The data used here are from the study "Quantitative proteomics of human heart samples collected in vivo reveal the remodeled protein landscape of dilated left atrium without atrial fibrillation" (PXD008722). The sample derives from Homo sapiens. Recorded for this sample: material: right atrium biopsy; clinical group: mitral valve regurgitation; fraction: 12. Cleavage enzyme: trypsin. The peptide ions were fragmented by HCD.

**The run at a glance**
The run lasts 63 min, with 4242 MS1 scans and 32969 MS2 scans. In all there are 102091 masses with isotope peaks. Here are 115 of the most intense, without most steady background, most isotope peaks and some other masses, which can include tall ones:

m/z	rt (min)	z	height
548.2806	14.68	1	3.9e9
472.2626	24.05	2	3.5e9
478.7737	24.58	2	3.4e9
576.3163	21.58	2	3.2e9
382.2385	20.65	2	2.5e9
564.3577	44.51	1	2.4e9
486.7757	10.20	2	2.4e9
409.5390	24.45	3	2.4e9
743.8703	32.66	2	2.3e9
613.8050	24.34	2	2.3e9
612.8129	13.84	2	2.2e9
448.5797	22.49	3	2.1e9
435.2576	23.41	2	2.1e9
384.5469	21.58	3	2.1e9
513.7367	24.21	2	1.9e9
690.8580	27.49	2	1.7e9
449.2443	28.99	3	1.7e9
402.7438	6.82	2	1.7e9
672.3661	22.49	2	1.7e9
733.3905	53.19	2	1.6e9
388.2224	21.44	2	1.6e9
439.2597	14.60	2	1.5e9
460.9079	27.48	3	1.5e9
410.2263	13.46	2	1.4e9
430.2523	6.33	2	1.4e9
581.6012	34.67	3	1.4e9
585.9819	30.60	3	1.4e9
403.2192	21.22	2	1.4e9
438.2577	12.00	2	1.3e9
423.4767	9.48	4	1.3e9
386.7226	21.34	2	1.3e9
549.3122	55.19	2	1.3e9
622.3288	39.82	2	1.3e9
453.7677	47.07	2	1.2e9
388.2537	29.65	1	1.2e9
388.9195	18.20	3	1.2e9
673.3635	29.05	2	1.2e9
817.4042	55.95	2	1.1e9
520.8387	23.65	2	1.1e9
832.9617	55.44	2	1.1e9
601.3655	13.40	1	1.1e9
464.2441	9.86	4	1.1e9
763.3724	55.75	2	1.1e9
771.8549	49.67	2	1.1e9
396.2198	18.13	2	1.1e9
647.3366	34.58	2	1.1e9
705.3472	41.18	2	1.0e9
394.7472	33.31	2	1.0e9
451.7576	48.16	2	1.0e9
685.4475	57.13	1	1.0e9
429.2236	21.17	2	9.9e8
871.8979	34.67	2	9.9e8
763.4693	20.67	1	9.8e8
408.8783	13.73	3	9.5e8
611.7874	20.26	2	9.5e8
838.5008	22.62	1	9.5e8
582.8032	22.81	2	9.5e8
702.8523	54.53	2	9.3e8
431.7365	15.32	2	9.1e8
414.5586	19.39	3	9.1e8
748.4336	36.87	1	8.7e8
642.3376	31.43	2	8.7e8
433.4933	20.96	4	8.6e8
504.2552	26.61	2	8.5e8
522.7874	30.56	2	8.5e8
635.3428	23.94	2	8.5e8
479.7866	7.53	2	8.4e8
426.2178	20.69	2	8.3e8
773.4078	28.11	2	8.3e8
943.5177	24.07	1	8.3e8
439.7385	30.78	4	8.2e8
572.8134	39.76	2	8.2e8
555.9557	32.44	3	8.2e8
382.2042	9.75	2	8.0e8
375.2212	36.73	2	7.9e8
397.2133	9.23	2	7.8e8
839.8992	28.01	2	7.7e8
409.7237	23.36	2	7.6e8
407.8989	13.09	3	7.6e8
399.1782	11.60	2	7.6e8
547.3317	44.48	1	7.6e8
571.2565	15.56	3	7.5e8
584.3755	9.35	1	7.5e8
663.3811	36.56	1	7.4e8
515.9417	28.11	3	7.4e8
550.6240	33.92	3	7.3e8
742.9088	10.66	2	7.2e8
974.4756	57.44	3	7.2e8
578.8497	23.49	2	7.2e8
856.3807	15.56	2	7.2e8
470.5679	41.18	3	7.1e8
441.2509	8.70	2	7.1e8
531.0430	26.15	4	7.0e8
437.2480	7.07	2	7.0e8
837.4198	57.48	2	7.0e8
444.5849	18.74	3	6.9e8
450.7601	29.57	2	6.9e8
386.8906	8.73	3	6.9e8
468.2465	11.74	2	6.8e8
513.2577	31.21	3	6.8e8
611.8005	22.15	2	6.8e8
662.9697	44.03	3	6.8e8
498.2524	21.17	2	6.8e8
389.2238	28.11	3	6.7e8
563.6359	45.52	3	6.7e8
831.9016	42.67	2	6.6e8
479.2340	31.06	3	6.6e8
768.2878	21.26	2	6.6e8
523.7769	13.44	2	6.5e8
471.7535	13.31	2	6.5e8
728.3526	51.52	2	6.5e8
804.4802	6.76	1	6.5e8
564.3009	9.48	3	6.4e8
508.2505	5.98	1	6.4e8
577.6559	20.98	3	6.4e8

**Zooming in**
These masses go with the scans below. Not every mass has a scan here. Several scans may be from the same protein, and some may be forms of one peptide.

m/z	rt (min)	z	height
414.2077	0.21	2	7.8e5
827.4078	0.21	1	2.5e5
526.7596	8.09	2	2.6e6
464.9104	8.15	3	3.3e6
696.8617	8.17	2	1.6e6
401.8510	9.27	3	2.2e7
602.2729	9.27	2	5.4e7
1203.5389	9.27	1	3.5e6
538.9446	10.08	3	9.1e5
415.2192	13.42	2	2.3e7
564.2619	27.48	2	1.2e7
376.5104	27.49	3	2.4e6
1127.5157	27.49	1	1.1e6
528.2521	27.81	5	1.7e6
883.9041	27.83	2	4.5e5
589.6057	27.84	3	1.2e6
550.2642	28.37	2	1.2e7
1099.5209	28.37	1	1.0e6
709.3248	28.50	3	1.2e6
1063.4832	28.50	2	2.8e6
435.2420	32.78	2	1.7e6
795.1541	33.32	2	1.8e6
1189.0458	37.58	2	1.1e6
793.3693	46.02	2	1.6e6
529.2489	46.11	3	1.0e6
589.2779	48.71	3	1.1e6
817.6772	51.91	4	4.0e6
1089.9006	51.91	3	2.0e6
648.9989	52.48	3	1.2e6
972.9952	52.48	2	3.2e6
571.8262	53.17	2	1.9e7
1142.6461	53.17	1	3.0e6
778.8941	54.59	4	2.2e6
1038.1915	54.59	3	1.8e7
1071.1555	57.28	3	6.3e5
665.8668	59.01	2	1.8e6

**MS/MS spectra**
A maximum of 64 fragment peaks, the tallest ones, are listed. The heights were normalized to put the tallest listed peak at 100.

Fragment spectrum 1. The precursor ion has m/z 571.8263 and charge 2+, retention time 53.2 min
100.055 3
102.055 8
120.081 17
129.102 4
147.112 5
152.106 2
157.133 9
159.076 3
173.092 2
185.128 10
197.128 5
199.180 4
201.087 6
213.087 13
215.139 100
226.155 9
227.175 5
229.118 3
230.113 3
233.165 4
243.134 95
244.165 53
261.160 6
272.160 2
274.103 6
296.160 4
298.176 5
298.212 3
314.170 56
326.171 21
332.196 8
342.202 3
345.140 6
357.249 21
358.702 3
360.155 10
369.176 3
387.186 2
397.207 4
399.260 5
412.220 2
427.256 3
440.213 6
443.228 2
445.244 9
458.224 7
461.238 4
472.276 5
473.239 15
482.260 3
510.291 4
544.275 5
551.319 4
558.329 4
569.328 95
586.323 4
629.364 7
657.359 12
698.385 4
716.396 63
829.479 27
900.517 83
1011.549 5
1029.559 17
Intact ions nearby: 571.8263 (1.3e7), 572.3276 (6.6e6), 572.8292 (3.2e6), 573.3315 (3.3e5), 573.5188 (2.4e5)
Peak labels: {"147.112": "y1 +K", "244.165": "y2 +P", "357.249": "y3 +L", "472.276": "y4 +D", "569.328": "y5 +P", "716.396": "y6 +F", "358.702": "y6(2+)", "829.479": "y7 +L", "900.517": "y8 +A", "1029.559": "y9 +E", "243.134": "b2 +LE", "314.170": "b3 +A", "427.256": "b4 +L", "129.102": "y1-18", "226.155": "y2-18", "551.319": "y5-18", "698.385": "y6-18", "1011.549": "y9-18", "296.160": "b3-18", "215.139": "a2", "399.260": "a4", "157.133": "AL-28 internal", "173.092": "EA-28 internal", "185.128": "AL internal", "201.087": "EA internal", "213.087": "PD internal", "229.118": "DL internal", "233.165": "LF-28 internal", "261.160": "LF internal", "326.171": "PDL internal", "332.196": "ALF internal", "360.155": "FPD internal", "461.238": "EALF internal", "473.239": "LFPD internal", "102.055": "imm. E", "120.081": "imm. F"}
Best match: LEALFPDLPK
Chance of being right: 0.99
Other candidates: none in contention
Source protein: Exopolyphosphatase PRUNE1 (PRUNE1, Q86TP1)

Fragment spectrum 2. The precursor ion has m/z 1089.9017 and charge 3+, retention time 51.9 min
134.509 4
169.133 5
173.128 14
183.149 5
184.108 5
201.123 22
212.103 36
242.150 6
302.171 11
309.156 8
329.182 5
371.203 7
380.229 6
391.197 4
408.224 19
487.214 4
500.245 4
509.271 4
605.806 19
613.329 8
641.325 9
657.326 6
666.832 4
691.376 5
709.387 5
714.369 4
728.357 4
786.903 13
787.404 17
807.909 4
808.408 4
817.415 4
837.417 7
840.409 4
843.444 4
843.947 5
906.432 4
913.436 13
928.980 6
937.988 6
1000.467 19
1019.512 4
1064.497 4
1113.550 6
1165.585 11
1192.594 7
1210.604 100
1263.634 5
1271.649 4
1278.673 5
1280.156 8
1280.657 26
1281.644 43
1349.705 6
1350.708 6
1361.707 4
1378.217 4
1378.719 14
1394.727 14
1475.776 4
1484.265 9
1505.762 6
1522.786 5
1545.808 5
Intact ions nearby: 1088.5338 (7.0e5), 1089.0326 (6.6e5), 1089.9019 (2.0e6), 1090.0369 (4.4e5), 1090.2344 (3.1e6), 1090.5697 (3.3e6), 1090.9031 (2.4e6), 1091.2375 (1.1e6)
Peak labels: {"371.203": "y3 +SHK", "500.245": "y4 +E", "613.329": "y5 +L", "728.357": "y6 +D", "913.436": "y8 +GQ", "1000.467": "y9 +S", "1113.550": "y10 +L", "1210.604": "y11 +P", "605.806": "y11(2+)", "1281.644": "y12 +A", "641.325": "y12(2+)", "1394.727": "y13 +I", "1522.786": "y14 +Q", "1280.156": "y24(2+)", "1378.217": "y26(2+) +PV", "201.123": "b2 +SL", "302.171": "b3 +T", "709.387": "b7", "1192.594": "y11-18", "1263.634": "y12-18", "1505.762": "y14-17", "1271.649": "y24-17(2+)", "691.376": "b7-18", "1019.512": "b10-17", "807.909": "b16-18(2+)", "808.408": "b16-17(2+)", "928.980": "b18-17(2+)", "173.128": "a2", "184.108": "PN-28 internal", "212.103": "PN internal", "242.150": "IQ internal", "309.156": "PNP internal", "329.182": "SIQ internal", "408.224": "PNPV internal"}
Best match: SLTPNPVPETHTASLSIQIAPLSGQDLESHK
Chance of being right: 0.99
Other candidates: none in contention
Source protein: Isoform 10 of Sorbin and SH3 domain-containing protein 2 (SORBS2, O94875-10)

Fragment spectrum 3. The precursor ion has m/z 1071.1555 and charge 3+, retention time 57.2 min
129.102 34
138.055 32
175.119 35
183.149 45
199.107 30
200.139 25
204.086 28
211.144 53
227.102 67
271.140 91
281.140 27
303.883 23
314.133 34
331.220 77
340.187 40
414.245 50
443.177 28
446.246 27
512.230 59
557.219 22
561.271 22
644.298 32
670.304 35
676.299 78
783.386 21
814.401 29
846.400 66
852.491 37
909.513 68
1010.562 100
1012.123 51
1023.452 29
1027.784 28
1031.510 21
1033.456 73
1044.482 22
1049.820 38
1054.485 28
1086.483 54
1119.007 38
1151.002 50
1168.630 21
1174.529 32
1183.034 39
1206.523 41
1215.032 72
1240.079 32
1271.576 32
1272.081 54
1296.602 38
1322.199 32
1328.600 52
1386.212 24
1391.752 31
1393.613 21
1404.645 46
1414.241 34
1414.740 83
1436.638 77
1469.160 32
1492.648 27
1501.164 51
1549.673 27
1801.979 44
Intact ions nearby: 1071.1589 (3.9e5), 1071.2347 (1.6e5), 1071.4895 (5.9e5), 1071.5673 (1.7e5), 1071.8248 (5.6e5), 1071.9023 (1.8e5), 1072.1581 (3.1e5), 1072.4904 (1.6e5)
Peak labels: {"175.119": "y1 +R", "331.220": "y2 +R", "446.246": "y3 +D", "561.271": "y4 +D", "281.140": "y4(2+)", "676.299": "y5 +D", "1023.452": "y8 +M(ox)VT", "512.230": "y8(2+)", "846.400": "y15(2+)", "1086.483": "y18(2+) +FW(diox)D", "1151.002": "y19(2+) +E", "1215.032": "y20(2+) +Q", "1271.576": "y21(2+) +L", "1328.600": "y22(2+) +N", "1436.638": "y24(2+) +SE", "1501.164": "y25(2+) +E", "1549.673": "y26(2+) +P", "1033.456": "y26(3+)", "211.144": "b2 +LP", "340.187": "b3 +E", "670.304": "b6 +SEN", "783.386": "b7 +L", "814.401": "y15-64(2+)", "1054.485": "y18-64(2+)", "1119.007": "y19-64(2+)", "1183.034": "y20-64(2+)", "1206.523": "y20-17(2+)", "1296.602": "y22-64(2+)", "1404.645": "y24-64(2+)", "1469.160": "y25-64(2+)", "1492.648": "y25-17(2+)", "183.149": "a2", "1049.820": "prec-64(3+)", "199.107": "PE-28 internal", "227.102": "PE internal", "314.133": "PES internal", "443.177": "PESE internal", "557.219": "PESEN internal", "1272.081": "y21(2+) iso1"}
Best match: LPESENLQEFW(diox)DNLIGGVDM(ox)VTDDDRR
Chance of being right: 0.85
Other candidates: another sequence or form (prob. 0.15)
Source protein: Fatty acid synthase (FASN, P49327)

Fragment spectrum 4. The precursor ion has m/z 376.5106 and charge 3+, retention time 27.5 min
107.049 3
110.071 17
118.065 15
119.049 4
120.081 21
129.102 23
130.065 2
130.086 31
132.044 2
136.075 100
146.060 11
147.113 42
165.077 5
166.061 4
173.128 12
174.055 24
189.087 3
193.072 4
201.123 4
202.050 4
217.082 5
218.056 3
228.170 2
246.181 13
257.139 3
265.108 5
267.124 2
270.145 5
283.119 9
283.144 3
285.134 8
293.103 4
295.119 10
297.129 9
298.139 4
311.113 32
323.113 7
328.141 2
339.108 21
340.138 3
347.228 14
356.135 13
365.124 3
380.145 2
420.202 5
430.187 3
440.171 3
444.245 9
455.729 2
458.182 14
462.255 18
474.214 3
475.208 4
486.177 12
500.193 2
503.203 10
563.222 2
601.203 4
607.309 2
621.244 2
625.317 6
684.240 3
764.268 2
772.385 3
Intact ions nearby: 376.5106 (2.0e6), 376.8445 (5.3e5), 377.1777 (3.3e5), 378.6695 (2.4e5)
Peak labels: {"147.113": "y1 +K", "246.181": "y2 +V", "347.228": "y3 +T", "462.255": "y4 +D", "625.317": "y5 +Y", "772.385": "y6 +F", "356.135": "b2 +W(diox)H", "503.203": "b3 +F", "129.102": "y1-18", "130.086": "y1-17", "228.170": "y2-18", "444.245": "y4-18", "607.309": "y5-18", "328.141": "a2", "475.208": "a3", "173.128": "TV-28 internal", "189.087": "DT-28 internal", "201.123": "TV internal", "217.082": "DT internal", "257.139": "HF-28 internal", "285.134": "HF internal", "380.145": "YDT internal", "563.222": "HFYD internal", "110.071": "imm. H", "120.081": "imm. F", "136.075": "imm. Y"}
Best match: W(diox)HFYDTVK
Chance of being right: 0.90
Other candidates: none in contention
Source protein: Succinate dehydrogenase [ubiquinone] flavoprotein subunit, mitochondrial (SDHA, P31040)

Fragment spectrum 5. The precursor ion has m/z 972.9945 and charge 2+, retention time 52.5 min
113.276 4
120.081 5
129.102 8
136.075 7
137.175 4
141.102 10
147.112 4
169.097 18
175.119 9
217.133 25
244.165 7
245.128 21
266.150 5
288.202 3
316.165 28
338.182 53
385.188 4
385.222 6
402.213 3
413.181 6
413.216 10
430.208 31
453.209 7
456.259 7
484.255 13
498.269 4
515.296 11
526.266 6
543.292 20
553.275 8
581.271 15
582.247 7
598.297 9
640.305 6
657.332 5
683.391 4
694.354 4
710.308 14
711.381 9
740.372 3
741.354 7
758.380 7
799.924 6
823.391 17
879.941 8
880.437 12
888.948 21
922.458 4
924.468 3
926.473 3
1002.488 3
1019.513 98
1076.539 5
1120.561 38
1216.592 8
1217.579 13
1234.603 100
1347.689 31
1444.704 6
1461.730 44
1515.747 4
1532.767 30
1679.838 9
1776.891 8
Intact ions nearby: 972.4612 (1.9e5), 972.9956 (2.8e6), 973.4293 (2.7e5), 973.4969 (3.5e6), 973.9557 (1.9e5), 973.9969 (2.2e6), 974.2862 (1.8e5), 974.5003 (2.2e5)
Peak labels: {"175.119": "y1 +R", "338.182": "y2 +Y", "453.209": "y3 +D", "582.247": "y4 +E", "710.308": "y5 +Q", "823.391": "y6 +L", "922.458": "y7 +V", "1019.513": "y8 +P", "1120.561": "y9 +T", "1234.603": "y10 +N", "1347.689": "y11 +I", "1461.730": "y12 +N", "1532.767": "y13 +A", "1679.838": "y14 +F", "1776.891": "y15 +P", "888.948": "y15(2+)", "924.468": "y16(2+) +A", "169.097": "b2 +PA", "266.150": "b3 +P", "413.216": "b4 +F", "484.255": "b5 +A", "598.297": "b6 +N", "711.381": "b7 +I", "926.473": "b9 +NT", "1002.488": "y8-17", "1216.592": "y10-18", "1217.579": "y10-17", "1444.704": "y12-17", "1515.747": "y13-17", "758.380": "y13-17(2+)", "879.941": "y15-18(2+)", "880.437": "y15-17(2+)", "581.271": "b6-17", "694.354": "b7-17", "141.102": "a2", "385.222": "a4", "456.259": "a5", "683.391": "a7", "217.133": "PF-28 internal", "245.128": "PF internal", "316.165": "APF internal", "430.208": "PFAN internal", "543.292": "PFANI internal", "657.332": "PFANIN internal", "120.081": "imm. F", "136.075": "imm. Y"}
Best match: PAPFANINTPVLQEDYR
Chance of being right: 0.99
Other candidates: none in contention
Source protein: Isoform 10 of Sorbin and SH3 domain-containing protein 2 (SORBS2, O94875-10)

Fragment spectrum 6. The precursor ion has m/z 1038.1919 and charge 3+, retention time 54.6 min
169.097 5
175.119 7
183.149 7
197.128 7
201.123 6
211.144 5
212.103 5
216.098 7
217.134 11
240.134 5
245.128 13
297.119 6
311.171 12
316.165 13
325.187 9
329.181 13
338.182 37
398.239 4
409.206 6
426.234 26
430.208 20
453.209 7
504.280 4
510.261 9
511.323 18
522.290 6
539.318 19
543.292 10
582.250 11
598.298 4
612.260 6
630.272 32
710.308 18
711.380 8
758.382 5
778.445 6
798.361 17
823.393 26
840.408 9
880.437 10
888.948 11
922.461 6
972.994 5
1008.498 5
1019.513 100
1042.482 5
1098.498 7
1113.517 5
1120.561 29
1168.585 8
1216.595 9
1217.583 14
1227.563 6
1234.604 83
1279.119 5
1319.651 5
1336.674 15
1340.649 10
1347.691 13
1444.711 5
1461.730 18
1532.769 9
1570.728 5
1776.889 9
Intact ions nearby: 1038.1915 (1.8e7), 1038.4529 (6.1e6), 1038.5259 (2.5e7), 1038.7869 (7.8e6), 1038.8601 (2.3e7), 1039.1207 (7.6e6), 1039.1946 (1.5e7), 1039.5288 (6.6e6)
Compared with scan 5, the neutral mass is about 1167.58 Da heavier. Shared peaks include scan 5's y8, y9, y10, y11, y12, y13, y15 and y15(2+). Moved by the same mass: that scan's b2 to 1336.674 (b14 here).
Peak labels: {"175.119": "y1 +R", "338.182": "y2 +Y", "453.209": "y3 +D", "582.250": "y4 +E", "710.308": "y5 +Q", "823.393": "y6 +L", "922.461": "y7 +V", "1019.513": "y8 +P", "510.261": "y8(2+)", "1120.561": "y9 +T", "1234.604": "y10 +N", "1347.691": "y11 +I", "1461.730": "y12 +N", "1532.769": "y13 +A", "1776.889": "y15 +PF", "888.948": "y15(2+)", "972.994": "y17(2+) +PA", "329.181": "b3 +ITN", "426.234": "b4 +P", "539.318": "b5 +L", "778.445": "b8 +PAA", "1168.585": "b12", "1336.674": "b14 +PA", "1216.595": "y10-18", "1217.583": "y10-17", "1444.711": "y12-17", "758.382": "y13-17(2+)", "880.437": "y15-17(2+)", "1279.119": "y24-17(2+)", "197.128": "b2-18", "311.171": "b3-18", "409.206": "b4-17", "522.290": "b5-17", "1319.651": "b14-17", "398.239": "a4", "511.323": "a5", "169.097": "PA internal", "183.149": "PL-28 internal", "211.144": "PL internal", "212.103": "NP internal", "216.098": "TN internal", "217.134": "PF-28 internal", "240.134": "PAA internal", "245.128": "PF internal", "316.165": "APF internal", "325.187": "NPL internal", "430.208": "PFAN internal", "543.292": "PFANI internal", "598.298": "PAPFAN internal"}
Best match: ITNPLPAASSTDPAPFANINTPVLQEDYR
Chance of being right: 0.99
Other candidates: none in contention
Source protein: Isoform 10 of Sorbin and SH3 domain-containing protein 2 (SORBS2, O94875-10)

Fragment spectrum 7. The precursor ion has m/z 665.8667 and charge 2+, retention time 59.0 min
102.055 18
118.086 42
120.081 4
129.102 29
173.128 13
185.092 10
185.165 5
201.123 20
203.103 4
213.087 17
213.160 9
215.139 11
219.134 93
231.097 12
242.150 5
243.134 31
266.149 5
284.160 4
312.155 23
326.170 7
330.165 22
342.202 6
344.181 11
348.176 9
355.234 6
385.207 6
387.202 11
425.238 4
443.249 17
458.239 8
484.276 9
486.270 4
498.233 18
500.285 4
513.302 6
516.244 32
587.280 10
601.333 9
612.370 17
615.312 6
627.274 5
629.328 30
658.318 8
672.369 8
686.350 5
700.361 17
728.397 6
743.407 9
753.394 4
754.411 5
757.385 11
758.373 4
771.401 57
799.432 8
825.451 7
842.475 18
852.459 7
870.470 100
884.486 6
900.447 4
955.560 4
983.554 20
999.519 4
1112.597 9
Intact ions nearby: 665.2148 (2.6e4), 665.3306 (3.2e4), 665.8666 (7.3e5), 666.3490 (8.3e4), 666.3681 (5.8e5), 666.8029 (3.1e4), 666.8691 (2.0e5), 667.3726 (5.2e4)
Peak labels: {"118.086": "y1 +V", "219.134": "y2 +T", "348.176": "y3 +E", "387.202": "b3 +(pyro)-QFK", "516.244": "b4 +E", "629.328": "b5 +I", "700.361": "b6 +A", "771.401": "b7 +A", "870.470": "b8 +V", "983.554": "b9 +I", "1112.597": "b10 +E", "201.123": "y2-18", "330.165": "y3-18", "443.249": "y4-18", "498.233": "b4-18", "753.394": "b7-18", "852.459": "b8-18", "601.333": "a5", "672.369": "a6", "743.407": "a7", "842.475": "a8", "955.560": "a9", "185.165": "VI-28 internal", "203.103": "ET-28 internal", "213.087": "ET-18 internal", "213.160": "VI internal", "215.139": "EI-28 internal", "231.097": "ET internal", "242.150": "AAV internal", "243.134": "EI internal", "326.170": "IET-18 internal", "342.202": "VIE internal", "344.181": "IET internal", "355.234": "IAAV internal", "385.207": "EIAA internal", "102.055": "imm. E", "120.081": "imm. F"}
Best match: (pyro)-QFKEIAAVIETV
Chance of being right: 0.99
Other candidates: none in contention
Source protein: COMM domain-containing protein 6 (COMMD6, Q7Z4G1)

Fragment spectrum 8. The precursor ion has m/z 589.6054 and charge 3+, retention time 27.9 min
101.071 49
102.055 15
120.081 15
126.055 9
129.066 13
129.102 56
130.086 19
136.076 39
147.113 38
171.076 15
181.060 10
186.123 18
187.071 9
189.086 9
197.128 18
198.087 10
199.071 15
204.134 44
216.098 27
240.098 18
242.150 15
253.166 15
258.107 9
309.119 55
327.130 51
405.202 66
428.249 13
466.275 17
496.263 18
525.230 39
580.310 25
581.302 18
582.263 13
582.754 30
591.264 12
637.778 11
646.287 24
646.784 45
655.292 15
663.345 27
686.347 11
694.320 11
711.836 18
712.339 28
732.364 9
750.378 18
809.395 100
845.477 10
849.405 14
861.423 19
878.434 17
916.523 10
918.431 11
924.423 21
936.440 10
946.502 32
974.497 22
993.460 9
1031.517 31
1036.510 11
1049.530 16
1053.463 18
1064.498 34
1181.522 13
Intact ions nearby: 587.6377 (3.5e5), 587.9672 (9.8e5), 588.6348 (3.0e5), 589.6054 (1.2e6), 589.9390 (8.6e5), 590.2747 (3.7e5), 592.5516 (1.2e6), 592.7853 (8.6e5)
Peak labels: {"147.113": "y1 +K", "466.275": "y3 +RY", "581.302": "y4 +D", "712.339": "y5 +M", "809.395": "y6 +P", "405.202": "y6(2+)", "924.423": "y7 +D", "1053.463": "y8 +E", "1181.522": "y9 +Q", "591.264": "y9(2+)", "655.292": "y10(2+) +Q", "711.836": "y11(2+) +L", "129.102": "y1-18", "130.086": "y1-17", "582.263": "y9-18(2+)", "582.754": "y9-17(2+)", "646.287": "y10-18(2+)", "646.784": "y10-17(2+)", "199.071": "b2-18", "327.130": "b3-18", "102.055": "a1", "189.086": "a2", "198.087": "SQ-18 internal", "216.098": "SQ internal", "240.098": "QE-18 internal", "242.150": "QL internal", "258.107": "QE internal", "101.071": "imm. Q", "136.076": "imm. Y"}
Best match: ESQLQQEDPMDRYK
Chance of being right: 0.99
Other candidates: none in contention
Source protein: Rab GTPase-activating protein 1-like (RABGAP1L, Q5R372)

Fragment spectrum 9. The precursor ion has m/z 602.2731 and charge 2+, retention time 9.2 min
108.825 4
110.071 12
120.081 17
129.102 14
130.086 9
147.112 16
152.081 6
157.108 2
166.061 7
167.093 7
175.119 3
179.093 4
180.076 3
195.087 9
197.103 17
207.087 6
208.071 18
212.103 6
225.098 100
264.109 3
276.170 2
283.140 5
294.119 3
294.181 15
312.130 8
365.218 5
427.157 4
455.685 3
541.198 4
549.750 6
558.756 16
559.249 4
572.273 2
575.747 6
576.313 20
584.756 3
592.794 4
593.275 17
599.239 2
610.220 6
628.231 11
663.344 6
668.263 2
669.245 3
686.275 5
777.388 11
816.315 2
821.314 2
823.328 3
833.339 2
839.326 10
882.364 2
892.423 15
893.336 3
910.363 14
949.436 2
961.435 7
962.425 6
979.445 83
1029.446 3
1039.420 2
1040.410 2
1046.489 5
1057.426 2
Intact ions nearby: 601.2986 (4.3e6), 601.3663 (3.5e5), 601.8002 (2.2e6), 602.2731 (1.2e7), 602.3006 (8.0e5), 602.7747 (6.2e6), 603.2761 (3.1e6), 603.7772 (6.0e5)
Peak labels: {"147.112": "y1 +K", "294.181": "y2 +F", "365.218": "y3 +A", "576.313": "y5 +PN", "663.344": "y6 +S", "777.388": "y7 +N", "979.445": "y9 +SD", "558.756": "y10(2+) +H", "225.098": "b2 +SH", "312.130": "b3 +S", "427.157": "b4 +D", "541.198": "b5 +N", "628.231": "b6 +S", "839.326": "b8 +PN", "910.363": "b9 +A", "455.685": "b9(2+)", "1057.426": "b10 +F", "129.102": "y1-18", "130.086": "y1-17", "276.170": "y2-18", "961.435": "y9-18", "962.425": "y9-17", "549.750": "y10-18(2+)", "207.087": "b2-18", "294.119": "b3-18", "610.220": "b6-18", "821.314": "b8-18", "893.336": "b9-17", "1039.420": "b10-18", "1040.410": "b10-17", "197.103": "a2", "882.364": "a9", "212.103": "PN internal", "283.140": "PNA internal", "110.071": "imm. H", "120.081": "imm. F"}
Best match: SHSDNSPNAFK
Chance of being right: 0.99
Other candidates: none in contention
Source protein: Isoform 10 of Sorbin and SH3 domain-containing protein 2 (SORBS2, O94875-10) (or a close relative)

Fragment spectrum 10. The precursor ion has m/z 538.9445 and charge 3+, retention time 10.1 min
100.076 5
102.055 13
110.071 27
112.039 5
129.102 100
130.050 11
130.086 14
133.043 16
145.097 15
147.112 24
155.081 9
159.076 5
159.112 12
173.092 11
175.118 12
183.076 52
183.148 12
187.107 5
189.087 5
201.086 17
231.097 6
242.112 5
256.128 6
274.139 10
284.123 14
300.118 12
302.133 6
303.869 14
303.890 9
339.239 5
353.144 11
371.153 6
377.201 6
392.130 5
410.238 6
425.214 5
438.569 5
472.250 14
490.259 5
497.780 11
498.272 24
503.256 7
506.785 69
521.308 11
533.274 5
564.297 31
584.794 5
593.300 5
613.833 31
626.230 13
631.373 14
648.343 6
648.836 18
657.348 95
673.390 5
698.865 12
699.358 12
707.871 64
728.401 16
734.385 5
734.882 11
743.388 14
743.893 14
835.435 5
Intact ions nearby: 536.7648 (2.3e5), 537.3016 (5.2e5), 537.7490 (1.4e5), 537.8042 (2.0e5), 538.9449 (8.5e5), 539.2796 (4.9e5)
Peak labels: {"147.112": "y1 +K", "503.256": "y5", "728.401": "y7 +PK", "506.785": "y9(2+) +QR", "564.297": "y10(2+) +D", "613.833": "y11(2+) +V", "657.348": "y12(2+) +S", "438.569": "y12(3+)", "707.871": "y13(2+) +T", "472.250": "y13(3+)", "743.388": "y14(2+) +A", "130.050": "b1 +(ac)-S", "201.086": "b2 +A", "302.133": "b3 +T", "129.102": "y1-18", "130.086": "y1-17", "498.272": "y9-17(2+)", "648.343": "y12-18(2+)", "648.836": "y12-17(2+)", "698.865": "y13-18(2+)", "699.358": "y13-17(2+)", "734.385": "y14-18(2+)", "734.882": "y14-17(2+)", "183.076": "b2-18", "284.123": "b3-18", "371.153": "b4-18", "102.055": "a1", "173.092": "a2", "274.139": "a3", "159.112": "SV-28 internal", "187.107": "SV internal", "189.087": "TS internal", "743.893": "y14(2+) iso1"}
Best match: (ac)-SATSVDQRPKGQGNK
Chance of being right: 0.99
Other candidates: none in contention
Source protein: YTH domain-containing family protein 3 (YTHDF3, Q7Z739)

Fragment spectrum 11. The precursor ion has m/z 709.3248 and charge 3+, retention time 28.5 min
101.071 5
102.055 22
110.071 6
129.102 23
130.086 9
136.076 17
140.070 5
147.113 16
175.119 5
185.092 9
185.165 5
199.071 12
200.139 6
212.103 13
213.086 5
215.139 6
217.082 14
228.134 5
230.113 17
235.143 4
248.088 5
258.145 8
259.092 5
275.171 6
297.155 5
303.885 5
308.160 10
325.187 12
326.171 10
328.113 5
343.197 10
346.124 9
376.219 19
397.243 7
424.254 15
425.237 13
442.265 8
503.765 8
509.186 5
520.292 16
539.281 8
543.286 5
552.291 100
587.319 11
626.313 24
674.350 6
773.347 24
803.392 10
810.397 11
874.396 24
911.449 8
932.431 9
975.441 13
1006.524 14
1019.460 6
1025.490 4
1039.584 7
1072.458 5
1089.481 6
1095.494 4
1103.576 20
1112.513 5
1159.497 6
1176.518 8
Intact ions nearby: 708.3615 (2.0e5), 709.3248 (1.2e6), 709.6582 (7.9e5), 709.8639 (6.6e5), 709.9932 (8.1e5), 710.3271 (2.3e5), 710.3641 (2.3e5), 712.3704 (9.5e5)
Peak labels: {"147.113": "y1 +K", "275.171": "y2 +Q", "376.219": "y3 +T", "539.281": "y4 +Y", "626.313": "y5 +S", "773.347": "y6 +M(ox)", "874.396": "y7 +T", "975.441": "y8 +T", "1089.481": "y9 +N", "1176.518": "y10 +S", "230.113": "b2 +QT", "343.197": "b3 +I", "442.265": "b4 +V", "129.102": "y1-18", "130.086": "y1-17", "258.145": "y2-17", "810.397": "y7-64", "911.449": "y8-64", "1025.490": "y9-64", "1072.458": "y9-17", "1112.513": "y10-64", "1159.497": "y10-17", "212.103": "b2-18", "213.086": "b2-17", "325.187": "b3-18", "326.171": "b3-17", "424.254": "b4-18", "425.237": "b4-17", "587.319": "b5-18", "674.350": "b6-18", "803.392": "b7-18", "932.431": "b8-18", "1019.460": "b9-18", "101.071": "a1", "199.071": "SE-18 internal", "215.139": "TI internal", "217.082": "SE internal", "259.092": "EE internal", "328.113": "SEE-18 internal", "346.124": "SEE internal", "509.186": "YSEE internal", "102.055": "imm. E", "136.076": "imm. Y"}
Best match: QTIVYSEESNTTM(ox)SYTQK
Chance of being right: 0.99
Other candidates: none in contention
Source protein: Isoform 10 of Sorbin and SH3 domain-containing protein 2 (SORBS2, O94875-10)

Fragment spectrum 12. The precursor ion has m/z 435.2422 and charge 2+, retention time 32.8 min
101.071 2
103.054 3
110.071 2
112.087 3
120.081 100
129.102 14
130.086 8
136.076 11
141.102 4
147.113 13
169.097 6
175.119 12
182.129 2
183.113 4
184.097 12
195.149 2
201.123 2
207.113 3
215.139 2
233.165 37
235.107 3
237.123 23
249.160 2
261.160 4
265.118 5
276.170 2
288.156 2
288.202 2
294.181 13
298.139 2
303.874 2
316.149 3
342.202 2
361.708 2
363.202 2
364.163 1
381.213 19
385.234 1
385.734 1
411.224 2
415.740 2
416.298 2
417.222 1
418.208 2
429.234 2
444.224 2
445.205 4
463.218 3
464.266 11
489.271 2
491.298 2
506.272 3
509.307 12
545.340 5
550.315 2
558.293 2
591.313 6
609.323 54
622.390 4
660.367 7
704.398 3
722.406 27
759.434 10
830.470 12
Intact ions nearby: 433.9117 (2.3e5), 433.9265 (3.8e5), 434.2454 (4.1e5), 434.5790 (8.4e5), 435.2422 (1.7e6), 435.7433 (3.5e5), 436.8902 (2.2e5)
Peak labels: {"147.113": "y1 +K", "294.181": "y2 +F", "381.213": "y3 +S", "609.323": "y5 +DL", "722.406": "y6 +L", "361.708": "y6(2+)", "261.160": "b2 +FL", "489.271": "b4 +DL", "129.102": "y1-18", "130.086": "y1-17", "276.170": "y2-18", "363.202": "y3-18", "591.313": "y5-18", "704.398": "y6-18", "558.293": "b5-18", "233.165": "a2", "183.113": "LS-18 internal", "201.123": "LS internal", "207.113": "SF-28 internal", "235.107": "SF internal", "298.139": "DLS-18 internal", "316.149": "DLS internal", "342.202": "LDL internal", "429.234": "LDLS internal", "463.218": "DLSF internal", "120.081": "imm. F"}
Best match: FLDLSFK
Chance of being right: 0.95
Other candidates: none in contention
Source protein: BTB/POZ domain-containing protein 19 (BTBD19, C9JJ37)

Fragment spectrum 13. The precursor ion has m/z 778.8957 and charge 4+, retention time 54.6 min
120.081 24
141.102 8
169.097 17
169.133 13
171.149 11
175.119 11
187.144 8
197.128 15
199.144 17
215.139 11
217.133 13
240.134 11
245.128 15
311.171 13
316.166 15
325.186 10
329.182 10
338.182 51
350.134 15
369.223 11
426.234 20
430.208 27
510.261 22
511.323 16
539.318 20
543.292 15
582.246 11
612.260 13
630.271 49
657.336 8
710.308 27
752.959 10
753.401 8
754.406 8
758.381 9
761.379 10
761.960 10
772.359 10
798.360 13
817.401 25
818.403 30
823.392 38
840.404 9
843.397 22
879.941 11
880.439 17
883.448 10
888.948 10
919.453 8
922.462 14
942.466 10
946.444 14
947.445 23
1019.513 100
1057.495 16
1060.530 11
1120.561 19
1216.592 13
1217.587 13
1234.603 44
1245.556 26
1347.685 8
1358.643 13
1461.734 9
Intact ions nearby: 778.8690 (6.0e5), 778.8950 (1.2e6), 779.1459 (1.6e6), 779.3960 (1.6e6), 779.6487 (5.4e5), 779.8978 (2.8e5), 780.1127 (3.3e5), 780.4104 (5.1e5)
Same neutral mass as scan 6, in a different charge state and at about the same time. Recurring here: that scan's y7, y8, y8(2+), y9, y10, y11, y12 and y15(2+).
Peak labels: {"175.119": "y1 +R", "338.182": "y2 +Y", "582.246": "y4 +ED", "710.308": "y5 +Q", "823.392": "y6 +L", "922.462": "y7 +V", "1019.513": "y8 +P", "510.261": "y8(2+)", "1120.561": "y9 +T", "1234.603": "y10 +N", "1347.685": "y11 +I", "1461.734": "y12 +N", "888.948": "y15(2+) +PFA", "215.139": "b2 +IT", "329.182": "b3 +N", "426.234": "b4 +P", "539.318": "b5 +L", "1216.592": "y10-18", "1217.587": "y10-17", "758.381": "y13-17(2+)", "879.941": "y15-18(2+)", "880.439": "y15-17(2+)", "197.128": "b2-18", "311.171": "b3-18", "187.144": "a2", "511.323": "a5", "141.102": "PA-28 internal", "169.097": "PA internal", "217.133": "PF-28 internal", "240.134": "PAA internal", "245.128": "PF internal", "316.166": "APF internal", "325.186": "NPL internal", "430.208": "PFAN internal", "543.292": "PFANI internal", "657.336": "PFANIN internal", "120.081": "imm. F"}
Best match: ITNPLPAASSTDPAPFANINTPVLQEDYR
Chance of being right: 0.99
Other candidates: none in contention
Source protein: Isoform 10 of Sorbin and SH3 domain-containing protein 2 (SORBS2, O94875-10)

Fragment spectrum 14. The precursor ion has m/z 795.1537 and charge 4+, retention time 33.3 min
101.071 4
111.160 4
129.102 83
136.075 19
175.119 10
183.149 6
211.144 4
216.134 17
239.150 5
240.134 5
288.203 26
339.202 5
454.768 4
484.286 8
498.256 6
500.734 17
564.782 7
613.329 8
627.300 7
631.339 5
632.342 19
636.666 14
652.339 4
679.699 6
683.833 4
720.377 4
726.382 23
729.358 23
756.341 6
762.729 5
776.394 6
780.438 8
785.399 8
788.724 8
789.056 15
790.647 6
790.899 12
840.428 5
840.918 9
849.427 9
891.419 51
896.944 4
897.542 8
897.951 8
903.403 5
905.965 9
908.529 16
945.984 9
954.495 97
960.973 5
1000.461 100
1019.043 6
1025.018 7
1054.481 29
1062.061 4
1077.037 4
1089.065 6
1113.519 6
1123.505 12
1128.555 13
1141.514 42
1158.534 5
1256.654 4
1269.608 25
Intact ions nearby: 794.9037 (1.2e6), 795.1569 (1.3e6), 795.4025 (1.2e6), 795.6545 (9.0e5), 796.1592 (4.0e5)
Peak labels: {"175.119": "y1 +R", "498.256": "y3 +HW", "627.300": "y4 +E", "756.341": "y5 +E", "903.403": "y6 +F", "1000.461": "y7 +P", "500.734": "y7(2+)", "1128.555": "y8 +K", "564.782": "y8(2+)", "1256.654": "y9 +K", "785.399": "y12(2+) +GQQ", "849.427": "y13(2+) +Q", "905.965": "y14(2+) +I", "954.495": "y15(2+) +P", "636.666": "y15(3+)", "1062.061": "y17(2+) +SK", "762.729": "y18(3+) +Y", "484.286": "b4", "613.329": "b5 +E", "776.394": "b6 +Y", "891.419": "b7 +D", "1054.481": "b8 +Y", "1141.514": "b9 +S", "1269.608": "b10 +K", "683.833": "b11(2+) +P", "896.944": "b15(2+)", "960.973": "b16(2+) +Q", "1025.018": "b17(2+) +K", "1089.065": "b18(2+) +K", "726.382": "b18(3+)", "840.428": "y13-18(2+)", "840.918": "y13-17(2+)", "945.984": "y15-17(2+)", "239.150": "b2-17", "1123.505": "b9-18", "1113.519": "a9", "790.647": "prec-17(4+)", "183.149": "PI-28 internal", "211.144": "PI internal", "216.134": "SK internal", "339.202": "PIQ internal", "652.339": "PIQGQQ internal", "101.071": "imm. Q", "136.075": "imm. Y", "790.899": "prec-17(4+) iso1"}
Best match: VRIDEYDYSKPIQGQQKKPFEEHWR isolated at M+1
Chance of being right: 0.99
Other candidates: none in contention
Source protein: Succinate dehydrogenase [ubiquinone] flavoprotein subunit, mitochondrial (SDHA, P31040)

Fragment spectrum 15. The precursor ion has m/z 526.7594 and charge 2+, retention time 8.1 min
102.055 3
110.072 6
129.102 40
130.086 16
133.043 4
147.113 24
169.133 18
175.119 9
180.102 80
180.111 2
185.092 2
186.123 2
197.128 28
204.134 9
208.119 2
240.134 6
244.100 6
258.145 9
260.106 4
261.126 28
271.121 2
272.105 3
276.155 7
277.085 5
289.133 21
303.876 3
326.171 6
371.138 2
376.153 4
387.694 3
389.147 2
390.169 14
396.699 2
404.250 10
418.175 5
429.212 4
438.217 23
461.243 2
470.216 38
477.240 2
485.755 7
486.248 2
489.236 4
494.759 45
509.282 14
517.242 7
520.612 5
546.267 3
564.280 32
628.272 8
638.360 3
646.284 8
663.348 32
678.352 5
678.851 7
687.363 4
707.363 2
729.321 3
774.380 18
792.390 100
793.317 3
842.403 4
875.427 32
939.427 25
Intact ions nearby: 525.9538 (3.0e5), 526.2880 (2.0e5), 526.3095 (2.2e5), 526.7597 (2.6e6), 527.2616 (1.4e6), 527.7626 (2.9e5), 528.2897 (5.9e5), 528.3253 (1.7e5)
Peak labels: {"147.113": "y1 +K", "276.155": "y2 +E", "404.250": "y3 +K", "564.280": "y4 +C(cam)", "663.348": "y5 +V", "792.390": "y6 +E", "396.699": "y6(2+)", "939.427": "y7 +M(ox)", "470.216": "y7(2+)", "261.126": "b2 +LM(ox)", "390.169": "b3 +E", "489.236": "b4 +V", "129.102": "y1-18", "130.086": "y1-17", "258.145": "y2-18", "546.267": "y4-18", "774.380": "y6-18", "387.694": "y6-18(2+)", "875.427": "y7-64", "438.217": "y7-64(2+)", "197.128": "b2-64", "326.171": "b3-64", "842.403": "b7-64", "461.243": "a4", "494.759": "prec-64(2+)", "260.106": "VC(cam) internal", "277.085": "M(ox)E internal", "289.133": "C(cam)K internal", "371.138": "EVC(cam)-18 internal", "376.153": "M(ox)EV internal", "389.147": "EVC(cam) internal", "418.175": "C(cam)KE internal", "517.242": "EVC(cam)K internal", "102.055": "imm. E", "133.043": "imm. C(cam)"}
Best match: LM(ox)EVC(cam)KEK
Chance of being right: 0.99
Other candidates: none in contention
Source protein: Eukaryotic translation initiation factor 3 subunit H (EIF3H, O15372)

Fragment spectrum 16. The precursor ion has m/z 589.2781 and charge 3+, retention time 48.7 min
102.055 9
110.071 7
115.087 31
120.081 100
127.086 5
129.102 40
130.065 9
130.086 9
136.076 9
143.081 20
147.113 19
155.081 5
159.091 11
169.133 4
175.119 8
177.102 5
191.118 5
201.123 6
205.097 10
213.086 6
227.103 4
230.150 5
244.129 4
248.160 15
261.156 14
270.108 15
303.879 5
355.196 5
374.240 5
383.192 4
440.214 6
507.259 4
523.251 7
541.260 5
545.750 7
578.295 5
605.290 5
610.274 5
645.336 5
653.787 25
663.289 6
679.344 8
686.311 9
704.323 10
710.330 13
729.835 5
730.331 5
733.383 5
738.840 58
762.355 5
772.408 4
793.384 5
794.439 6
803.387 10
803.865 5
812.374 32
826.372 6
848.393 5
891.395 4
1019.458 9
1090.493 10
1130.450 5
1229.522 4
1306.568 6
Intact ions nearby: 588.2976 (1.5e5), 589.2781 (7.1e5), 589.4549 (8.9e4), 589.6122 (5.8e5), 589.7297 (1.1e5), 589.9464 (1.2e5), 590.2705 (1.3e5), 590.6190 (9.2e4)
Peak labels: -
Best match: unassigned

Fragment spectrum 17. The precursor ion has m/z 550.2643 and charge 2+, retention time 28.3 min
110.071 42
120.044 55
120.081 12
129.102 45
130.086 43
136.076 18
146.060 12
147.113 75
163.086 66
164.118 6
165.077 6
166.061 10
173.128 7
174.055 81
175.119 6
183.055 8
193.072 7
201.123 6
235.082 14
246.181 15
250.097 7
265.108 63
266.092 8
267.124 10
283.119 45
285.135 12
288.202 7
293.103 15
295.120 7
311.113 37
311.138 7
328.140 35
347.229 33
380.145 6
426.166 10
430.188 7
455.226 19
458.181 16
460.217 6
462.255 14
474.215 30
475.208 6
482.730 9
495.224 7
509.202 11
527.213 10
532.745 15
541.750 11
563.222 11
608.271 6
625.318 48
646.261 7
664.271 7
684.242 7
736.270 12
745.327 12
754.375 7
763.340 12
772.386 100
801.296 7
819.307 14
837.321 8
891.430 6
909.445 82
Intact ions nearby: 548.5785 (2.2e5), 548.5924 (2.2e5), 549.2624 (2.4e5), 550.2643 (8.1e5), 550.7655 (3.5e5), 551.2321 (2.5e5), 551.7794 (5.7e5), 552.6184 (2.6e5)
Compared with scan 4, the neutral mass is about 28.00 Da lighter. Recurring here: that scan's y1, y2, y3, y4, y5 and y6. Shifted by that mass: scan 4's b2 to 328.140, b3 to 475.208.
Peak labels: {"147.113": "y1 +K", "246.181": "y2 +V", "347.229": "y3 +T", "462.255": "y4 +D", "625.318": "y5 +Y", "772.386": "y6 +F", "909.445": "y7 +H", "455.226": "y7(2+)", "328.140": "b2 +W(kyn)H", "475.208": "b3 +F", "129.102": "y1-18", "130.086": "y1-17", "754.375": "y6-18", "891.430": "y7-18", "163.086": "a1", "541.750": "prec-17(2+)", "173.128": "TV-28 internal", "201.123": "TV internal", "285.135": "HF internal", "311.138": "FY internal", "380.145": "YDT internal", "426.166": "FYD internal", "527.213": "FYDT internal", "563.222": "HFYD internal", "110.071": "imm. H", "120.081": "imm. F", "136.076": "imm. Y"}
Best match: W(kyn)HFYDTVK
Chance of being right: 0.90
Other candidates: none in contention
Source protein: Succinate dehydrogenase [ubiquinone] flavoprotein subunit, mitochondrial (SDHA, P31040)

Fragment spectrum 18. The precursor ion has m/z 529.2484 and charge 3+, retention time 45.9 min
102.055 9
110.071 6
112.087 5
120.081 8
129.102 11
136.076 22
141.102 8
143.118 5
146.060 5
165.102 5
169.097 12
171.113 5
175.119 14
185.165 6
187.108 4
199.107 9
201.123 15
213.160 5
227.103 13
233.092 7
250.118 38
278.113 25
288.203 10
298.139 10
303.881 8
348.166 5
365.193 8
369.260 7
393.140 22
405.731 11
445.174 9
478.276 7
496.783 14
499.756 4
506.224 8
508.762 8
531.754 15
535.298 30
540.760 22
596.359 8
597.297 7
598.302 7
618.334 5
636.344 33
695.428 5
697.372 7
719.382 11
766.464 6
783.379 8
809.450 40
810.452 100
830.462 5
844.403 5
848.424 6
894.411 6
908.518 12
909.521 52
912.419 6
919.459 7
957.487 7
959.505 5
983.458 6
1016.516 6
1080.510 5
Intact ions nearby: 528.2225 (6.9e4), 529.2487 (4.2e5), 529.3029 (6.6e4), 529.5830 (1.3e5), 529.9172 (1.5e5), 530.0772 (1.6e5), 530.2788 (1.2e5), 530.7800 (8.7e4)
Peak labels: {"175.119": "y1 +R", "365.193": "y2 +W(kyn)", "478.276": "y3 +L", "535.298": "y4 +G", "636.344": "y5 +T", "783.379": "y6 +M(ox)", "912.419": "y7 +E", "983.458": "y8 +A", "1080.510": "y9 +P", "540.760": "y9(2+)", "597.297": "y10(2+) +I", "278.113": "b2 +NY", "393.140": "b3 +D", "506.224": "b4 +I", "348.166": "y2-17", "618.334": "y5-18", "719.382": "y6-64", "848.424": "y7-64", "894.411": "y7-18", "919.459": "y8-64", "1016.516": "y9-64", "508.762": "y9-64(2+)", "531.754": "y9-18(2+)", "250.118": "a2", "298.139": "PAE internal", "445.174": "PAEM(ox) internal", "102.055": "imm. E", "112.087": "imm. R-17", "136.076": "imm. Y"}
Best match: NYDIPAEM(ox)TGLW(kyn)R
Chance of being right: 0.90
Other candidates: none in contention
Source protein: Chloride intracellular channel protein 5 (CLIC5, Q9NZA1)

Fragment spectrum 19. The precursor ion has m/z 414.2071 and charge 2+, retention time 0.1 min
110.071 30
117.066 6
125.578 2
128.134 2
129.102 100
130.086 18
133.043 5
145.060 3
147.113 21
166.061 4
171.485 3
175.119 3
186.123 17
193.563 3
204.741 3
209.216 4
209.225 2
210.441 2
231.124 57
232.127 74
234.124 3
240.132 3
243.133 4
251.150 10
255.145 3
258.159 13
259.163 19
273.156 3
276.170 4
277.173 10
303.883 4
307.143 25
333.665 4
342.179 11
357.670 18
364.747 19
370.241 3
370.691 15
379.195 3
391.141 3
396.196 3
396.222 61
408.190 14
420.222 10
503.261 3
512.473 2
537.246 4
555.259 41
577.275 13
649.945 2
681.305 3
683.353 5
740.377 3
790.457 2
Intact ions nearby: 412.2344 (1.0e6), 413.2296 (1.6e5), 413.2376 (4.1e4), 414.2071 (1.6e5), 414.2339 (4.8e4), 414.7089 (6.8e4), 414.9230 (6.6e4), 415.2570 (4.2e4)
Peak labels: {"147.113": "y1 +K", "307.143": "y2 +C(cam)", "408.190": "y3 +T", "555.259": "y4 +F", "683.353": "y5 +K", "342.179": "y5(2+)", "740.377": "y6 +G", "370.691": "y6(2+)", "145.060": "b2 +SG", "273.156": "b3 +K", "420.222": "b4 +F", "681.305": "b6 +TC(cam)", "129.102": "y1-18", "130.086": "y1-17", "537.246": "y4-18", "333.665": "y5-17(2+)", "255.145": "b3-18", "503.261": "b5-18", "117.066": "a2", "133.043": "imm. C(cam)"}
Best match: SGKFTC(cam)K
Chance of being right: 0.99
Other candidates: none in contention
Source protein: Complement C1q subcomponent subunit B (C1QB, P02746)

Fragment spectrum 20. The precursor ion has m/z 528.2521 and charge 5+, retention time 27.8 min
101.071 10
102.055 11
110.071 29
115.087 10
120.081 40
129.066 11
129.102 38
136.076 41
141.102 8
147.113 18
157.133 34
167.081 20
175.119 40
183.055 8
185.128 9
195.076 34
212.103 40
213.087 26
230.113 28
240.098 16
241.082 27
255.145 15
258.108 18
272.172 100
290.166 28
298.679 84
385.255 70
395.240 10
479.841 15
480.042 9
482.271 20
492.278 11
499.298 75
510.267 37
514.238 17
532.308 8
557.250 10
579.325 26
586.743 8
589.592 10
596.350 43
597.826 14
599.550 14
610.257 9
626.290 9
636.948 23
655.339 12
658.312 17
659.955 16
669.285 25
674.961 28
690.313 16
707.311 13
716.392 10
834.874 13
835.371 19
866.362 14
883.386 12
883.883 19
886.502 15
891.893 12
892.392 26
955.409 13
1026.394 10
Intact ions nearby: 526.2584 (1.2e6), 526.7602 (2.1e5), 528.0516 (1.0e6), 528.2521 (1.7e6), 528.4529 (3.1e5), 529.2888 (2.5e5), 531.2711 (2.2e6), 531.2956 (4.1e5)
Peak labels: -
Best match: none found

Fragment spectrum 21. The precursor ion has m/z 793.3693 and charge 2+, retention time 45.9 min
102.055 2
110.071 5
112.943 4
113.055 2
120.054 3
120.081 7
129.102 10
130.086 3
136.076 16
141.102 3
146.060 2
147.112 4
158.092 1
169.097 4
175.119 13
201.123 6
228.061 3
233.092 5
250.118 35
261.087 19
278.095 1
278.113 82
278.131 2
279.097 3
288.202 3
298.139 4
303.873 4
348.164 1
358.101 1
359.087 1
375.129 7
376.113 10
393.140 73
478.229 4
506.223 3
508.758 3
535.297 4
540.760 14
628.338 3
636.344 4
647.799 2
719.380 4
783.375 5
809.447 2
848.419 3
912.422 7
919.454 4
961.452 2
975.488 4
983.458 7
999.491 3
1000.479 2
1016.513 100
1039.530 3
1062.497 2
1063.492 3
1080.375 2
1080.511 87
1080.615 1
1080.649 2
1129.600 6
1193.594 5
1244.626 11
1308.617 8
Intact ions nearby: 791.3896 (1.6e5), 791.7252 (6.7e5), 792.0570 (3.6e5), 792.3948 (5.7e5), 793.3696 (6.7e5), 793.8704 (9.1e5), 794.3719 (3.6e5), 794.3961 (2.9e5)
The same neutral mass as scan 18, at another charge and at about the same time. Shared peaks include scan 18's y1, y4, y5, y6, y7, y8, y9 and y9(2+).
Peak labels: {"175.119": "y1 +R", "535.297": "y4 +GLW(kyn)", "636.344": "y5 +T", "783.375": "y6 +M(ox)", "912.422": "y7 +E", "983.458": "y8 +A", "1080.511": "y9 +P", "540.760": "y9(2+)", "1193.594": "y10 +I", "1308.617": "y11 +D", "278.113": "b2 +NY", "393.140": "b3 +D", "506.223": "b4 +I", "158.092": "y1-17", "348.164": "y2-17", "719.380": "y6-64", "848.419": "y7-64", "919.454": "y8-64", "1016.513": "y9-64", "1062.497": "y9-18", "1063.492": "y9-17", "508.758": "y9-64(2+)", "1129.600": "y10-64", "1244.626": "y11-64", "261.087": "b2-17", "375.129": "b3-18", "376.113": "b3-17", "250.118": "a2", "478.229": "a4", "141.102": "PA-28 internal", "169.097": "PA internal", "279.097": "YD internal", "298.139": "PAE internal", "102.055": "imm. E", "136.076": "imm. Y"}
Best match: NYDIPAEM(ox)TGLW(kyn)R
Chance of being right: 0.90
Other candidates: none in contention
Source protein: Chloride intracellular channel protein 5 (CLIC5, Q9NZA1)

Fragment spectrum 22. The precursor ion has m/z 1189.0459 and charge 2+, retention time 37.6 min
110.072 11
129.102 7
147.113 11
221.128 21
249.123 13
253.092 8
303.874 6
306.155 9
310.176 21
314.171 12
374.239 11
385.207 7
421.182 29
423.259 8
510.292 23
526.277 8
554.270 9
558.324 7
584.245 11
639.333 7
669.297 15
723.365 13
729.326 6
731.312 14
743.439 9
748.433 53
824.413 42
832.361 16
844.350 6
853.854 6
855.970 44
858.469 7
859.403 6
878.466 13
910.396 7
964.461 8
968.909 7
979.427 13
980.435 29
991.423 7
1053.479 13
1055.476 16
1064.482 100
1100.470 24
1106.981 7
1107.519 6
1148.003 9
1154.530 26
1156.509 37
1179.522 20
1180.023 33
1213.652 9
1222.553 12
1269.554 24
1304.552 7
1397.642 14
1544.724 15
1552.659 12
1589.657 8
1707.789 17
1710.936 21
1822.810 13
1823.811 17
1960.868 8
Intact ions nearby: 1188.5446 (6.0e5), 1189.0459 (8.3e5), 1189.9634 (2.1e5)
Peak labels: {"147.113": "y1 +K", "310.176": "y2 +Y", "423.259": "y3 +L", "510.292": "y4 +S", "639.333": "y5 +E", "824.413": "y7 +GQ", "1053.479": "y10 +GGD", "1154.530": "y11 +T", "1269.554": "y12 +D", "1397.642": "y13 +K", "1544.724": "y14 +F", "1707.789": "y15 +Y", "1822.810": "y16 +D", "980.435": "y17(2+) +H", "1064.482": "y19(2+) +PA", "249.123": "b2 +TF", "554.270": "b5 +PAH", "669.297": "b6 +D", "832.361": "b7 +Y", "979.427": "b8 +F", "1107.519": "b9 +K", "1222.553": "b10 +D", "1552.659": "b14", "129.102": "y1-18", "1055.476": "y19-18(2+)", "968.909": "b18-17(2+)", "1106.981": "b20-17(2+)", "221.128": "a2", "526.277": "a5", "1180.023": "prec-17(2+)", "253.092": "HD internal", "306.155": "PAH internal", "421.182": "PAHD internal", "584.245": "PAHDY internal", "731.312": "PAHDYF internal", "110.072": "imm. H", "1823.811": "y16 iso1"}
Best match: TFPAHDYFKDTGGDGQESLYK isolated at M+1
Chance of being right: 0.99
Other candidates: none in contention
Source protein: Rab GTPase-activating protein 1-like (RABGAP1L, Q5R372)

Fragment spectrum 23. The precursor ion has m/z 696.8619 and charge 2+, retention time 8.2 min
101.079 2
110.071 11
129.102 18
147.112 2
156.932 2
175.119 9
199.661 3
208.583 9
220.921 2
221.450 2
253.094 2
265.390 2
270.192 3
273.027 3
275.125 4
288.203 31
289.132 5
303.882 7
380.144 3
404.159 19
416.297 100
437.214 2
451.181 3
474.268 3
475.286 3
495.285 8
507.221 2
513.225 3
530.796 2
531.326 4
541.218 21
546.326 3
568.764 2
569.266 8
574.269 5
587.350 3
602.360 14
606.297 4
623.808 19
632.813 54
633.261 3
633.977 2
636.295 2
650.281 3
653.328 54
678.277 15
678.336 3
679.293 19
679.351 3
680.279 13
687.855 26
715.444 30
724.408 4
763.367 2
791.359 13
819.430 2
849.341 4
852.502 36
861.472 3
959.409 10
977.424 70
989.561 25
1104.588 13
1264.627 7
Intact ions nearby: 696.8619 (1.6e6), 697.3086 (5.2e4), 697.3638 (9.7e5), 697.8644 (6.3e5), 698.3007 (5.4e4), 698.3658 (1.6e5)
Peak labels: {"147.112": "y1 +K", "416.297": "y3 +LR", "531.326": "y4 +D", "602.360": "y5 +A", "715.444": "y6 +I", "852.502": "y7 +H", "989.561": "y8 +H", "495.285": "y8(2+)", "1104.588": "y9 +D", "1264.627": "y10 +C(cam)", "632.813": "y10(2+)", "289.132": "b2 +KC(cam)", "404.159": "b3 +D", "541.218": "b4 +H", "678.277": "b5 +H", "791.359": "b6 +I", "977.424": "b8 +AD", "623.808": "b10(2+) +LR", "129.102": "y1-18", "959.409": "b8-18", "513.225": "a4", "650.281": "a5", "763.367": "a6", "687.855": "prec-18(2+)", "253.094": "DH internal", "270.192": "LR internal", "275.125": "HH internal", "437.214": "HIAD internal", "110.071": "imm. H"}
Best match: KC(cam)DHHIADLRK
Chance of being right: 0.99
Other candidates: none in contention
Source protein: Growth arrest-specific protein 7 (GAS7, O60861)

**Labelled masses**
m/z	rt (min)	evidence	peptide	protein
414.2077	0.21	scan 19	SGKFTC(cam)K	C1QB
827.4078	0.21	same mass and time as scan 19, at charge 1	SGKFTC(cam)K	C1QB
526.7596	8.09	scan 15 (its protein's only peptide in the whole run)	LM(ox)EVC(cam)KEK	EIF3H (rests on one peptide)
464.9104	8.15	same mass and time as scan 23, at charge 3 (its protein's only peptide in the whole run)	KC(cam)DHHIADLRK	GAS7 (rests on one peptide)
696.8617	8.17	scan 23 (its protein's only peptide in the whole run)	KC(cam)DHHIADLRK	GAS7 (rests on one peptide)
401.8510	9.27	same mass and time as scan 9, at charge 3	SHSDNSPNAFK	SORBS2 (or a close relative)
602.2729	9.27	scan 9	SHSDNSPNAFK	SORBS2 (or a close relative)
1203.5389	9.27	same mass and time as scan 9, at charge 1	SHSDNSPNAFK	SORBS2 (or a close relative)
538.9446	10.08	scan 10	(ac)-SATSVDQRPKGQGNK	YTHDF3
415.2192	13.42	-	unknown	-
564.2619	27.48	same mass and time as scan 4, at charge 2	W(diox)HFYDTVK	SDHA
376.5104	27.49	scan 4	W(diox)HFYDTVK	SDHA
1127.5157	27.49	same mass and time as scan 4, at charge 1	W(diox)HFYDTVK	SDHA
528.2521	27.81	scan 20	unknown	-
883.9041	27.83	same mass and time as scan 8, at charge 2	ESQLQQEDPMDRYK	RABGAP1L
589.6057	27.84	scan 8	ESQLQQEDPMDRYK	RABGAP1L
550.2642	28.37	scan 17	W(kyn)HFYDTVK	SDHA
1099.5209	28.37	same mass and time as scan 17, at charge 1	W(kyn)HFYDTVK	SDHA
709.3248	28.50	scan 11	QTIVYSEESNTTM(ox)SYTQK	SORBS2
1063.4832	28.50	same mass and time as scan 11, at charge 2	QTIVYSEESNTTM(ox)SYTQK	SORBS2
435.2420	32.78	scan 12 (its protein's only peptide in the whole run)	FLDLSFK	BTBD19 (rests on one peptide)
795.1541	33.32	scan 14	VRIDEYDYSKPIQGQQKKPFEEHWR isolated at M+1	SDHA
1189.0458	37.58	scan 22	TFPAHDYFKDTGGDGQESLYK isolated at M+1	RABGAP1L
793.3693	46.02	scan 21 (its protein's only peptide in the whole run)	NYDIPAEM(ox)TGLW(kyn)R	CLIC5 (rests on one peptide)
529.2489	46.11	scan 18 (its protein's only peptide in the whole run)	NYDIPAEM(ox)TGLW(kyn)R	CLIC5 (rests on one peptide)
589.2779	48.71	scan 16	unknown	-
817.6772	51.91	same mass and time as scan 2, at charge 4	SLTPNPVPETHTASLSIQIAPLSGQDLESHK	SORBS2
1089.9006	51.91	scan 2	SLTPNPVPETHTASLSIQIAPLSGQDLESHK	SORBS2
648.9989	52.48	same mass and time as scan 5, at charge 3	PAPFANINTPVLQEDYR	SORBS2
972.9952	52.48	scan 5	PAPFANINTPVLQEDYR	SORBS2
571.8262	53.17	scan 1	LEALFPDLPK	PRUNE1
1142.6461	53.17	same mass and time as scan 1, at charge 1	LEALFPDLPK	PRUNE1
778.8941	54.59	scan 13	ITNPLPAASSTDPAPFANINTPVLQEDYR	SORBS2
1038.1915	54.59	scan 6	ITNPLPAASSTDPAPFANINTPVLQEDYR	SORBS2
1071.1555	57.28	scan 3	LPESENLQEFW(diox)DNLIGGVDM(ox)VTDDDRR	FASN
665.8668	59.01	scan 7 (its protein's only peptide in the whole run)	(pyro)-QFKEIAAVIETV	COMMD6 (rests on one peptide)

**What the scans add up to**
- Scans 2, 5, 6, 9, 11 and 13: 5 peptides of Isoform 10 of Sorbin and SH3 domain-containing protein 2 (SORBS2, O94875-10). These scans cover residues 9-55, 100-130 and 331-341 of its 824 residues. 1 of the peptides could also come from a close relative.
- Scans 4, 14 and 17: 2 peptides of Succinate dehydrogenase [ubiquinone] flavoprotein subunit, mitochondrial (SDHA, P31040). These scans cover residues 121-128 and 599-623 of its 664 residues.
- Scans 8 and 22: 2 peptides of Rab GTPase-activating protein 1-like (RABGAP1L, Q5R372). These scans cover residues 585-605 and 798-811 of its 815 residues.